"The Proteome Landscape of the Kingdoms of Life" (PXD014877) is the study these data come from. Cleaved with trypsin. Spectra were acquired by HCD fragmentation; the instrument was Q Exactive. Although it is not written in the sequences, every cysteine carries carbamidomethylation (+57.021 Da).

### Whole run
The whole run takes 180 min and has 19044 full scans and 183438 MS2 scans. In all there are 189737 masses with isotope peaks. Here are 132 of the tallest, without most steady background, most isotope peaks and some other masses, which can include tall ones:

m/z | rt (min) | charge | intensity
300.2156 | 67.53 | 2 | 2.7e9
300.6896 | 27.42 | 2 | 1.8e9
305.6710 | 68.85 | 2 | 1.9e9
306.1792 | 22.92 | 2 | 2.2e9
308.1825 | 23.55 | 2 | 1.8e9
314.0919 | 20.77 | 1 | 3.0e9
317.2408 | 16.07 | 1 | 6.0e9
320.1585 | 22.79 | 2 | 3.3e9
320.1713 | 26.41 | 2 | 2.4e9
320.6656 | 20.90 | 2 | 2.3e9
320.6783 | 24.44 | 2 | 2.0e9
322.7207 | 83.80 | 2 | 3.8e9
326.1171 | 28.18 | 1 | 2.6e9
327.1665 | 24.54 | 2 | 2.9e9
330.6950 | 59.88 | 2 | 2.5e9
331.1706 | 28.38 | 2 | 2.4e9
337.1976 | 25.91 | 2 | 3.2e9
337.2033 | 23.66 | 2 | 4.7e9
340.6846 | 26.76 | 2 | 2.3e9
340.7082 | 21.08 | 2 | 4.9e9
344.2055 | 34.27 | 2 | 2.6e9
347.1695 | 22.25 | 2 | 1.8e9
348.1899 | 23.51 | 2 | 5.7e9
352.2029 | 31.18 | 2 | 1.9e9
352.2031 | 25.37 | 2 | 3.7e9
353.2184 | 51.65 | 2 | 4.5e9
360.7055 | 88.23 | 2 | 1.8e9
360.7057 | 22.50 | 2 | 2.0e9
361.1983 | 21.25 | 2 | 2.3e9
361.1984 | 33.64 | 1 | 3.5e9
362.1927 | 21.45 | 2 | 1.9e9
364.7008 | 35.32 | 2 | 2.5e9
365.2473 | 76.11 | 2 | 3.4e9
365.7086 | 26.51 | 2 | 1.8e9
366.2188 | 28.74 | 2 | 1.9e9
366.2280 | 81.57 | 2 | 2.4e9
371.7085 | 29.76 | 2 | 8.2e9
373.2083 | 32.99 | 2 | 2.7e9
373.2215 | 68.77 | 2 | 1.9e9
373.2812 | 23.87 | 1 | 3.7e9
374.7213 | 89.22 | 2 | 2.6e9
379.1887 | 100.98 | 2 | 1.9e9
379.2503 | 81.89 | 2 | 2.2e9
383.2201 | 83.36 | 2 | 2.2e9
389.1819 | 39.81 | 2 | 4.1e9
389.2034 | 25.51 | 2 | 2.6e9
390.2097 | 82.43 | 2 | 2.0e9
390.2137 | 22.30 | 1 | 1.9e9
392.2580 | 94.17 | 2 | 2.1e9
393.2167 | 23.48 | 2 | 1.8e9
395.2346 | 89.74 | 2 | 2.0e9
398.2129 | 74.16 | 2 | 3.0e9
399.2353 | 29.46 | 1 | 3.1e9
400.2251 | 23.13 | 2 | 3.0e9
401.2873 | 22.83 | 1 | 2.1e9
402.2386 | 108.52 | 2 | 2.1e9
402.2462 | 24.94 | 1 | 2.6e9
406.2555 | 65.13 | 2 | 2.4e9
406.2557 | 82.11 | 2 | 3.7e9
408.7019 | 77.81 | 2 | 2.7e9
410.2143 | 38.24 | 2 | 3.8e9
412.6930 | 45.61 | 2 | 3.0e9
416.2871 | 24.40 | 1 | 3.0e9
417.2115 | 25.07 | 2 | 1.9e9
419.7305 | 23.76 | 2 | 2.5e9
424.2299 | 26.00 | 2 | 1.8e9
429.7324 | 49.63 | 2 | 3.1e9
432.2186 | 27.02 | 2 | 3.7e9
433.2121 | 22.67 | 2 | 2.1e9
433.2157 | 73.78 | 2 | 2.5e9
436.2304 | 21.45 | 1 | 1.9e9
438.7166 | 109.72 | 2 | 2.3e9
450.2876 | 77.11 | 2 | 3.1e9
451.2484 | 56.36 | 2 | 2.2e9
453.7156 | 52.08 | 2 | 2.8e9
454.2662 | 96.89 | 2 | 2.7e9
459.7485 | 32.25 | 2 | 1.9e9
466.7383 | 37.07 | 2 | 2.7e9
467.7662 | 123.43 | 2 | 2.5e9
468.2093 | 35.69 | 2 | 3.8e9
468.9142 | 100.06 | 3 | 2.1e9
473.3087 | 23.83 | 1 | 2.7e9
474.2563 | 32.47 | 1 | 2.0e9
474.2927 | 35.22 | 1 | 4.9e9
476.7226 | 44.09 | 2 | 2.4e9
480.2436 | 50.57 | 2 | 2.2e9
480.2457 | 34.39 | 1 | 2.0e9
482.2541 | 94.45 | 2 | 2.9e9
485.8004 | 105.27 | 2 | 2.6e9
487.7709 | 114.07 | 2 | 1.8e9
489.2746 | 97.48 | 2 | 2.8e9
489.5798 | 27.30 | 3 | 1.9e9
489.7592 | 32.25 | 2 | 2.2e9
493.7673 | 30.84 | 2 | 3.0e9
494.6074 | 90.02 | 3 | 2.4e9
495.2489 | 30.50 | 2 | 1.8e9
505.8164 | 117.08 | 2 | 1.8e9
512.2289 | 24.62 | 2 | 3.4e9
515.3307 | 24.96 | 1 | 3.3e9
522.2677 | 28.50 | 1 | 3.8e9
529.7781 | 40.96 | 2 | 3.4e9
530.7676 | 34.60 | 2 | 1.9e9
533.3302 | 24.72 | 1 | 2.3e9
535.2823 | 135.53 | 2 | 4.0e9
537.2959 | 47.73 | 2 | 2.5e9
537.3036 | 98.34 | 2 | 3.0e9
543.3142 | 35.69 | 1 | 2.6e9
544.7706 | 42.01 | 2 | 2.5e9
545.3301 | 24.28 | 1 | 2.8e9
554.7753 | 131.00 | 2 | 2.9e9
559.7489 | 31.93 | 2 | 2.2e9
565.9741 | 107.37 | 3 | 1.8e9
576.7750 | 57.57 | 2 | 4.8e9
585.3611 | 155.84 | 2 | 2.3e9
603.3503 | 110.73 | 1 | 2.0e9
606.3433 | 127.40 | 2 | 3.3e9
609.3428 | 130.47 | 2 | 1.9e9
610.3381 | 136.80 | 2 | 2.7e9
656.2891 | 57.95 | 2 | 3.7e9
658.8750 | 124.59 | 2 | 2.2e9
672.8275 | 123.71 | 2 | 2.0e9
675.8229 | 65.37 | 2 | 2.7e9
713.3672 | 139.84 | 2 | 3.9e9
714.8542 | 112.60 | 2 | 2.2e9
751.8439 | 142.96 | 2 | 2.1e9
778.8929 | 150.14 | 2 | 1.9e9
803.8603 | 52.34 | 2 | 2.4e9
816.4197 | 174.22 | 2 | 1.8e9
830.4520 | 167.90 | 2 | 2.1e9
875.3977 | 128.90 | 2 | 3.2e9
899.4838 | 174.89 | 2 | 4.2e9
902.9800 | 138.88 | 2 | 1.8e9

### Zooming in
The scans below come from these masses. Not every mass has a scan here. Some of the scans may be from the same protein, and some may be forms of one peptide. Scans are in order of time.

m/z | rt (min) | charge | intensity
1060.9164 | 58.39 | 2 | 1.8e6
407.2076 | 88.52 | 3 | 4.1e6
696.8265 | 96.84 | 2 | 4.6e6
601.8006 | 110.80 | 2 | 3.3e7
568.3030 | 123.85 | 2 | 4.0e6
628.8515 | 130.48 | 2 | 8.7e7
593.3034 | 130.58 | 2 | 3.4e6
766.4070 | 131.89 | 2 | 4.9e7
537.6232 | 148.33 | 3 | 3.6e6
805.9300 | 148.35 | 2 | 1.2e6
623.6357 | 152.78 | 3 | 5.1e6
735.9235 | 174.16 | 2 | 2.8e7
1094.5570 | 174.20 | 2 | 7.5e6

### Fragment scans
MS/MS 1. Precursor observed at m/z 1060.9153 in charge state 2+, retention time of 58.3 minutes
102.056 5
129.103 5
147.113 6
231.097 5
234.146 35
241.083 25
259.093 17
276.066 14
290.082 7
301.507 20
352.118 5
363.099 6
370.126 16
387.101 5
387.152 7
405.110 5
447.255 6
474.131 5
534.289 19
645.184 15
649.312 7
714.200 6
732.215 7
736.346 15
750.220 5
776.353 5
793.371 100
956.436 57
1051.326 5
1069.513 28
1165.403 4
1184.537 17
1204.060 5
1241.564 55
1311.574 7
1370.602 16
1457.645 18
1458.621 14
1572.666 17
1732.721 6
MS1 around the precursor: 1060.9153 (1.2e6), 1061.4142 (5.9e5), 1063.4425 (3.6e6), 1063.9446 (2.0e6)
Hits:
- EEECDSEGDLYGSDSNVSK as its M+1 isotope | confident
From: Testis expressed 2 (TEX2, A0A8V1AJJ1)
Matched peaks:
102.056 5 a1
129.103 5 y1-H2O
147.113 6 y1
231.097 5 a2
234.146 35 y2
241.083 25 b2-H2O
259.093 17 b2
276.066 14 CD internal
290.082 7 EC internal
301.507 20 ?
352.118 5 ?
363.099 6 CDS internal
370.126 16 b3-H2O
387.101 5 ?
387.152 7 ?
405.110 5 ECD internal
447.255 6 y4
474.131 5 ?
534.289 19 y5
645.184 15 b5-H2O
649.312 7 y6
714.200 6 ?
732.215 7 b6-H2O
736.346 15 y7
750.220 5 b6
776.353 5 y8-NH3
793.371 100 y8
956.436 57 y9
1051.326 5 b9
1069.513 28 y10
1165.403 4 ?
1184.537 17 y11
1204.060 5 ?
1241.564 55 y12
1311.574 7 ?
1370.602 16 y13
1457.645 18 y14
1458.621 14 ?
1572.666 17 y15
1732.721 6 y16

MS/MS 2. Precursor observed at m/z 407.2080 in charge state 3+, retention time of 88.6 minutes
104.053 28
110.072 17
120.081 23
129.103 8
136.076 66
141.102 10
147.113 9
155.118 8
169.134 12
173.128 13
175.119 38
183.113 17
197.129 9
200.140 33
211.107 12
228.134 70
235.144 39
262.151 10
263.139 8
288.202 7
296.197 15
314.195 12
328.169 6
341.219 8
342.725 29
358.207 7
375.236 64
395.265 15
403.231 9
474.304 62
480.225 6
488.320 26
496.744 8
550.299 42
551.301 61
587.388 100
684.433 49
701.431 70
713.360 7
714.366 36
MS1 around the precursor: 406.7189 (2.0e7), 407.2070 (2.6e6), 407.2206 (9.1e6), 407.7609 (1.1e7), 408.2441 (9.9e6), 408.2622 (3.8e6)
Hits:
- MEEEGRLLSR | likely
Matched peaks:
104.053 28 imm M
110.072 17 ?
120.081 23 ?
129.103 8 ?
136.076 66 ?
141.102 10 ?
147.113 9 ?
155.118 8 ?
169.134 12 ?
173.128 13 ?
175.119 38 y1
183.113 17 ?
197.129 9 ?
200.140 33 ?
211.107 12 ?
228.134 70 ?
235.144 39 ?
262.151 10 y2
263.139 8 ?
288.202 7 ?
296.197 15 ?
314.195 12 ?
328.169 6 ?
341.219 8 ?
342.725 29 ?
358.207 7 y3-NH3
375.236 64 y3
395.265 15 ?
403.231 9 ?
474.304 62 ?
480.225 6 ?
488.320 26 y4
496.744 8 ?
550.299 42 ?
551.301 61 ?
587.388 100 ?
684.433 49 ?
701.431 70 ?
713.360 7 ?
714.366 36 ?

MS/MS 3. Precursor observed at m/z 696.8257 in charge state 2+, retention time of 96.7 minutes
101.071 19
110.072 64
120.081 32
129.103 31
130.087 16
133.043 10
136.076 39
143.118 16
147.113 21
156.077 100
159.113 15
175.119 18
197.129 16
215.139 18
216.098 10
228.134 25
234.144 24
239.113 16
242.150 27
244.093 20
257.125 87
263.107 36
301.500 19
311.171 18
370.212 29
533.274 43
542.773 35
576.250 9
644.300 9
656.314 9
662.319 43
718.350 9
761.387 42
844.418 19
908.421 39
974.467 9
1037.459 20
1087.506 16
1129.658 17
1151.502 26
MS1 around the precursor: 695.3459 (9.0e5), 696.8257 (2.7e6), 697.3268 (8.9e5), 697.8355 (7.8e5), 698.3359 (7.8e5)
Hits:
- AGLNEM(+15.99)VEYITH | confident
From: Serine/threonine protein phosphatase 2A regulatory subunit (PPP2R5D, A0A8V0Z7F0)
Matched peaks:
101.071 19 a2
110.072 64 imm H
120.081 32 ?
129.103 31 ?
130.087 16 ?
133.043 10 ?
136.076 39 imm Y
143.118 16 ?
147.113 21 ?
156.077 100 y1
159.113 15 ?
175.119 18 ?
197.129 16 IT-H2O internal
215.139 18 IT internal
216.098 10 NE-CO internal
228.134 25 LN internal
234.144 24 ?
239.113 16 y2-H2O
242.150 27 b3
244.093 20 NE internal
257.125 87 y2
263.107 36 ?
301.500 19 ?
311.171 18 ?
370.212 29 y3
533.274 43 y4
542.773 35 ?
576.250 9 y9++
644.300 9 y5-H2O
656.314 9 ?
662.319 43 y5
718.350 9 ?
761.387 42 y6
844.418 19 y7-CH4SO
908.421 39 y7
974.467 9 ?
1037.459 20 y8
1087.506 16 y9-CH4SO
1129.658 17 ?
1151.502 26 y9

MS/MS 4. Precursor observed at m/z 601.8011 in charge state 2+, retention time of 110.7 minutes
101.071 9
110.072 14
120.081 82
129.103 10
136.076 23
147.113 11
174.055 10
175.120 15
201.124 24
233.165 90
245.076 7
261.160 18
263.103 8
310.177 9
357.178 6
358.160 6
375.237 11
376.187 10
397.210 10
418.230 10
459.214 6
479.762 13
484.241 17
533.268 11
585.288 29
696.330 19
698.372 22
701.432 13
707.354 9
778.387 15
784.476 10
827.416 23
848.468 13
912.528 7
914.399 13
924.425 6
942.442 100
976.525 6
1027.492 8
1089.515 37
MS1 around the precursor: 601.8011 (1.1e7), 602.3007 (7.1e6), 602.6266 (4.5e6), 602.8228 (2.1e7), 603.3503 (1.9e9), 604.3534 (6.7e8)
Hits:
- LFDELTSSYK | confident
From: a variant or close relative of Serine/threonine protein phosphatase 2A regulatory subunit (PPP2R5D, A0A8V0Z7F0)
Matched peaks:
101.071 9 ?
110.072 14 ?
120.081 82 imm F
129.103 10 y1-H2O
136.076 23 imm Y
147.113 11 y1
174.055 10 ?
175.120 15 ?
201.124 24 ?
233.165 90 a2
245.076 7 DE internal
261.160 18 b2
263.103 8 FD internal
310.177 9 y2
357.178 6 ?
358.160 6 DEL internal
375.237 11 ?
376.187 10 b3
397.210 10 y3
418.230 10 ?
459.214 6 ?
479.762 13 ?
484.241 17 y4
533.268 11 ?
585.288 29 y5
696.330 19 ?
698.372 22 y6
701.432 13 ?
707.354 9 ?
778.387 15 ?
784.476 10 ?
827.416 23 y7
848.468 13 ?
912.528 7 ?
914.399 13 ?
924.425 6 y8-H2O
942.442 100 y8
976.525 6 ?
1027.492 8 ?
1089.515 37 y9

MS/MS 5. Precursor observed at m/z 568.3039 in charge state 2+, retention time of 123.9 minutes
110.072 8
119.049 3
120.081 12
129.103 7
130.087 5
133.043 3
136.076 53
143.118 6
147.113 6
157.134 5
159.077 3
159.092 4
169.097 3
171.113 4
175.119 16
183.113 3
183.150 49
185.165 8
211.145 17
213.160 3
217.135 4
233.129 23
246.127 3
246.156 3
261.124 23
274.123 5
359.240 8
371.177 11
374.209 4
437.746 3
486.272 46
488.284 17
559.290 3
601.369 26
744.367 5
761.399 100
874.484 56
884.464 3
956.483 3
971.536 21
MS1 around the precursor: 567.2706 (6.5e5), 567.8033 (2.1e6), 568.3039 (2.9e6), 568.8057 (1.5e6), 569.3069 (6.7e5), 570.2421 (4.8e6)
Hits:
- YPICIELAR as its M+1 isotope | confident
From: Testis expressed 2 (TEX2, A0A8V1AJJ1)
Matched peaks:
110.072 8 ?
119.049 3 ?
120.081 12 ?
129.103 7 ?
130.087 5 ?
133.043 3 imm C(cam)
136.076 53 imm Y
143.118 6 ?
147.113 6 ?
157.134 5 ?
159.077 3 ?
159.092 4 ?
169.097 3 ?
171.113 4 ?
175.119 16 y1
183.113 3 ?
183.150 49 PI-CO internal
185.165 8 ?
211.145 17 PI internal
213.160 3 ?
217.135 4 ?
233.129 23 a2
246.127 3 IC-CO internal
246.156 3 y2
261.124 23 b2
274.123 5 IC internal
359.240 8 y3
371.177 11 PIC internal
374.209 4 b3
437.746 3 y7++
486.272 46 y8++
488.284 17 y4
559.290 3 precursor-NH3++
601.369 26 y5
744.367 5 y6-NH3
761.399 100 y6
874.484 56 y7
884.464 3 ?
956.483 3 ?
971.536 21 y8

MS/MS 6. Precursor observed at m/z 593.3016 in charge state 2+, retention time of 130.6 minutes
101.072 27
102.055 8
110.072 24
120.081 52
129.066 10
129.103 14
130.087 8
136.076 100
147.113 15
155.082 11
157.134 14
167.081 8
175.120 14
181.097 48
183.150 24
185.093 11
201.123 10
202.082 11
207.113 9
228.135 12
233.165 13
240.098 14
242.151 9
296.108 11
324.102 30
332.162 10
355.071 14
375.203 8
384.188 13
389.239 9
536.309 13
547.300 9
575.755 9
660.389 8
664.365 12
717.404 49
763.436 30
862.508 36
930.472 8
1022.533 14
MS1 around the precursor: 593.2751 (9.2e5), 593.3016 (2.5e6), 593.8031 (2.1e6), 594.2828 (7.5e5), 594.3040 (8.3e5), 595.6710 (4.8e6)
Hits:
- YCVVQFLEK | probable
From: Serine/threonine protein phosphatase 2A regulatory subunit (PPP2R5D, A0A8V0Z7F0) (or a close relative)
Matched peaks:
101.072 27 imm Q
102.055 8 imm E
110.072 24 ?
120.081 52 imm F
129.066 10 ?
129.103 14 y1-H2O
130.087 8 y1-NH3
136.076 100 imm Y
147.113 15 y1
155.082 11 ?
157.134 14 ?
167.081 8 ?
175.120 14 ?
181.097 48 ?
183.150 24 ?
185.093 11 ?
201.123 10 ?
202.082 11 ?
207.113 9 ?
228.135 12 VQ internal
233.165 13 ?
240.098 14 ?
242.151 9 ?
296.108 11 a2
324.102 30 b2
332.162 10 ?
355.071 14 ?
375.203 8 VQF internal
384.188 13 ?
389.239 9 y3
536.309 13 y4
547.300 9 ?
575.755 9 ?
660.389 8 ?
664.365 12 y5
717.404 49 ?
763.436 30 y6
862.508 36 y7
930.472 8 ?
1022.533 14 y8

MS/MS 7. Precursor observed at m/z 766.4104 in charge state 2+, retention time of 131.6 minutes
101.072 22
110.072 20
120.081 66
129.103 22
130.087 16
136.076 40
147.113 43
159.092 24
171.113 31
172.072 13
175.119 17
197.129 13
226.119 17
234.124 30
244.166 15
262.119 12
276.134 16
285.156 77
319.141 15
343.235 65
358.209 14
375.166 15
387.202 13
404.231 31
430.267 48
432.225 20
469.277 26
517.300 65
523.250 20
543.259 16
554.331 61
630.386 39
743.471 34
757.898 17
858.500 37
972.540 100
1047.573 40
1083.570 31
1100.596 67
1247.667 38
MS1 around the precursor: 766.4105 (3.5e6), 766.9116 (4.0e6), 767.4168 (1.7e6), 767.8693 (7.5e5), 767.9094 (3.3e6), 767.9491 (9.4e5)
Hits:
- LGNFQNDLLSSPVK | confident
From: Holliday junction recognition protein (HJURP, A0A8V0XIP6)
Matched peaks:
101.072 22 imm Q
110.072 20 ?
120.081 66 imm F
129.103 22 y1-H2O
130.087 16 y1-NH3
136.076 40 ?
147.113 43 y1
159.092 24 ?
171.113 31 b2
172.072 13 GN internal
175.119 17 ?
197.129 13 PV internal
226.119 17 ?
234.124 30 NF-CO internal
244.166 15 ?
262.119 12 NF internal
276.134 16 FQ internal
285.156 77 b3
319.141 15 GNF internal
343.235 65 y3
358.209 14 ?
375.166 15 ?
387.202 13 ?
404.231 31 a4
430.267 48 y4
432.225 20 b4
469.277 26 ?
517.300 65 y5
523.250 20 ?
543.259 16 b5-NH3
554.331 61 ?
630.386 39 y6
743.471 34 y7
757.898 17 precursor-NH3++
858.500 37 y8
972.540 100 y9
1047.573 40 ?
1083.570 31 y10-NH3
1100.596 67 y10
1247.667 38 y11

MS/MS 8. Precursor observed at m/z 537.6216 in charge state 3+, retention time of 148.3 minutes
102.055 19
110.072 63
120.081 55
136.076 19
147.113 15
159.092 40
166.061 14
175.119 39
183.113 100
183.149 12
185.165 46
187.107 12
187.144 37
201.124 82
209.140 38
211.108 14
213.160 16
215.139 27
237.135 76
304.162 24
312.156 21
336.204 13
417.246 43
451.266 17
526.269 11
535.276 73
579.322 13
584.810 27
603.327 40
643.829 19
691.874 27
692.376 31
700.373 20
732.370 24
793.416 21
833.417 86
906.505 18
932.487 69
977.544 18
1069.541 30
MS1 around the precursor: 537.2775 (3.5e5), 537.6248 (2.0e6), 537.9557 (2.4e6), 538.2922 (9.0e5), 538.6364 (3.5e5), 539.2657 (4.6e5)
Hits:
- EVTLVHVTEWIER | confident
From: Testis expressed 2 (TEX2, A0A8V1AJJ1)
Matched peaks:
102.055 19 a1
110.072 63 imm H
120.081 55 ?
136.076 19 ?
147.113 15 ?
159.092 40 imm W
166.061 14 ?
175.119 39 y1
183.113 100 ?
183.149 12 ?
185.165 46 LV-CO internal
187.107 12 ?
187.144 37 TL-CO internal
201.124 82 a2
209.140 38 VH-CO internal
211.108 14 b2-H2O
213.160 16 LV internal
215.139 27 TL internal
237.135 76 VH internal
304.162 24 y2
312.156 21 b3-H2O
336.204 13 VHV internal
417.246 43 y3
451.266 17 TLVH internal
526.269 11 y8-H2O++
535.276 73 y8++
579.322 13 ?
584.810 27 y9++
603.327 40 y4
643.829 19 ?
691.874 27 y11++
692.376 31 y11++ 13C
700.373 20 ?
732.370 24 y5
793.416 21 ?
833.417 86 y6
906.505 18 ?
932.487 69 y7
977.544 18 ?
1069.541 30 y8

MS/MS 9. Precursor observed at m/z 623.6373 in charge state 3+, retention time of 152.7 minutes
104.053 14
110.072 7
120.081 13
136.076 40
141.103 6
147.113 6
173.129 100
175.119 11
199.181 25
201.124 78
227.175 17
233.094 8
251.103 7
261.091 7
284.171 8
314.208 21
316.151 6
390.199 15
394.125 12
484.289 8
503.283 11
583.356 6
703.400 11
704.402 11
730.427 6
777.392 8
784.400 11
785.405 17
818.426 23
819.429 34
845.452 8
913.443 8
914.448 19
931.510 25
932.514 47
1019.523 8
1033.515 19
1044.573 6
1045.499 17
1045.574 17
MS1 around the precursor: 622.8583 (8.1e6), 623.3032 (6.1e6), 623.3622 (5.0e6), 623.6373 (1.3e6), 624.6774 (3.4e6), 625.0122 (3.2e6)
Hits:
- YDDLQTVGMDFVSLHK as its M+1 isotope | confident
From: Holliday junction recognition protein (HJURP, A0A8V0XIP6)
Matched peaks:
104.053 14 imm M
110.072 7 imm H
120.081 13 imm F
136.076 40 imm Y
141.103 6 ?
147.113 6 y1
173.129 100 ?
175.119 11 ?
199.181 25 ?
201.124 78 ?
227.175 17 ?
233.094 8 ?
251.103 7 a2
261.091 7 b2-H2O
284.171 8 y2
314.208 21 ?
316.151 6 ?
390.199 15 ?
394.125 12 b3
484.289 8 y4
503.283 11 ?
583.356 6 y5
703.400 11 ?
704.402 11 ?
730.427 6 y6
777.392 8 ?
784.400 11 ?
785.405 17 ?
818.426 23 ?
819.429 34 ?
845.452 8 y7
913.443 8 ?
914.448 19 ?
931.510 25 ?
932.514 47 ?
1019.523 8 ?
1033.515 19 y9
1044.573 6 ?
1045.499 17 ?
1045.574 17 ?

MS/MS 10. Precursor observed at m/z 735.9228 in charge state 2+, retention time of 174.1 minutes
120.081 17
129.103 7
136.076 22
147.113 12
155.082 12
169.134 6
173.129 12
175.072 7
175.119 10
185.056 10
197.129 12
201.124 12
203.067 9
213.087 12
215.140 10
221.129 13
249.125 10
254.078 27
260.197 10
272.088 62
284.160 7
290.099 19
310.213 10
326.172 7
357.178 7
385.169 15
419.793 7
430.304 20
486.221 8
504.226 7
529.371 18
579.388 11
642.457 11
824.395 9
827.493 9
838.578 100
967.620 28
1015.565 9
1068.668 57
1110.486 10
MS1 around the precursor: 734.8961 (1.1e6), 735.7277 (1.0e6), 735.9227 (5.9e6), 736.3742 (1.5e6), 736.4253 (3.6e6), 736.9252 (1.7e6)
Hits:
- DSSLTEPVIVGLLK | confident
From: Serine/threonine protein phosphatase 2A regulatory subunit (PPP2R5D, A0A8V0Z7F0)
Matched peaks:
120.081 17 ?
129.103 7 y1-H2O
136.076 22 ?
147.113 12 y1
155.082 12 ?
169.134 6 PV-CO internal
173.129 12 SL-CO internal
175.072 7 a2
175.119 10 ?
185.056 10 b2-H2O
197.129 12 PV internal
201.124 12 SL internal
203.067 9 b2
213.087 12 ?
215.140 10 LT internal
221.129 13 ?
249.125 10 ?
254.078 27 ?
260.197 10 y2
272.088 62 b3-H2O
284.160 7 ?
290.099 19 b3
310.213 10 PVI internal
326.172 7 EPV internal
357.178 7 ?
385.169 15 b4-H2O
419.793 7 y8++
430.304 20 y4
486.221 8 b5-H2O
504.226 7 b5
529.371 18 y5
579.388 11 PVIVGL internal
642.457 11 y6
824.395 9 ?
827.493 9 ?
838.578 100 y8
967.620 28 y9
1015.565 9 ?
1068.668 57 y10
1110.486 10 ?

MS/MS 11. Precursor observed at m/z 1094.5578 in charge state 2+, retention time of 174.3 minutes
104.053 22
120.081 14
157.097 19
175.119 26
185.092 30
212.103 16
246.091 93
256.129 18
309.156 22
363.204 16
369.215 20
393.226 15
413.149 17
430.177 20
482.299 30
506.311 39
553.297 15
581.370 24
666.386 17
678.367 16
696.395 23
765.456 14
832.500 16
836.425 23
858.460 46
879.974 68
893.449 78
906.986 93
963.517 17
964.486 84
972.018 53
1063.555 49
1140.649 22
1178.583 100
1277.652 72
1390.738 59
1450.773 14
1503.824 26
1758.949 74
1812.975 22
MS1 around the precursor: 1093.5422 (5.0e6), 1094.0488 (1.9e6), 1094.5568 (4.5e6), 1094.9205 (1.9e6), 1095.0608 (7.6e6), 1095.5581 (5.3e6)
Hits:
- MNPSPGTLLVDVAGGTGDIAFR | confident
From: 2-methoxy-6-polyprenyl-1,4-benzoquinol methylase, mitochondrial (COQ5, Q5ZLL5)
Matched peaks:
104.053 22 imm M
120.081 14 imm F
157.097 19 PS-CO internal
175.119 26 y1
185.092 30 PS internal
212.103 16 NP internal
246.091 93 b2
256.129 18 PGT internal
309.156 22 ?
363.204 16 ?
369.215 20 PGTL internal
393.226 15 y3
413.149 17 b4-NH3
430.177 20 b4
482.299 30 PGTLL internal
506.311 39 y4
553.297 15 PSPGTL internal
581.370 24 PGTLLV internal
666.386 17 ?
678.367 16 ?
696.395 23 ?
765.456 14 ?
832.500 16 ?
836.425 23 y8
858.460 46 ?
879.974 68 y18++
893.449 78 y9
906.986 93 ?
963.517 17 ?
964.486 84 y10
972.018 53 y20++
1063.555 49 y11
1140.649 22 ?
1178.583 100 y12
1277.652 72 y13
1390.738 59 y14
1450.773 14 ?
1503.824 26 y15
1758.949 74 y18
1812.975 22 ?

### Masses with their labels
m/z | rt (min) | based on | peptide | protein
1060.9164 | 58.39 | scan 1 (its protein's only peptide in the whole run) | EEECDSEGDLYGSDSNVSK as its M+1 isotope | TEX2 (rests on one peptide)
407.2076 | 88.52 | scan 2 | MEEEGRLLSR (uncertain) | -
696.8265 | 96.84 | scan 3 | AGLNEM(+15.99)VEYITH | PPP2R5D
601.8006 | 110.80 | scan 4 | LFDELTSSYK | a variant or close relative of PPP2R5D
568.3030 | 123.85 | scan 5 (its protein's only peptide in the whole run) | YPICIELAR as its M+1 isotope | TEX2 (rests on one peptide)
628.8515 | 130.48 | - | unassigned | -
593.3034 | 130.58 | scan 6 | YCVVQFLEK | PPP2R5D (or a close relative)
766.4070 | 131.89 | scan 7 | LGNFQNDLLSSPVK | HJURP
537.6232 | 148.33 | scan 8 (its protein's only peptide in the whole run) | EVTLVHVTEWIER | TEX2 (rests on one peptide)
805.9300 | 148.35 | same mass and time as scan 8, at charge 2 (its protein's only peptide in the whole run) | EVTLVHVTEWIER | TEX2 (rests on one peptide)
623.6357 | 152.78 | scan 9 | YDDLQTVGMDFVSLHK as its M+1 isotope | HJURP
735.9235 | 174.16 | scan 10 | DSSLTEPVIVGLLK | PPP2R5D
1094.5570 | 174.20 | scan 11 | MNPSPGTLLVDVAGGTGDIAFR | COQ5

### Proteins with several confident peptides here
- Scans 1, 5 and 8: 3 peptides of Testis expressed 2 (TEX2, A0A8V1AJJ1). These scans cover residues 395-413, 678-686 and 1111-1123 of its 1170 residues.
- Scans 3, 4, 6 and 10: 4 peptides of Serine/threonine protein phosphatase 2A regulatory subunit (PPP2R5D, A0A8V0Z7F0) or of its close relatives.
- Scans 7 and 9: 2 peptides of Holliday junction recognition protein (HJURP, A0A8V0XIP6). These scans cover residues 615-628 and 650-665 of its 772 residues.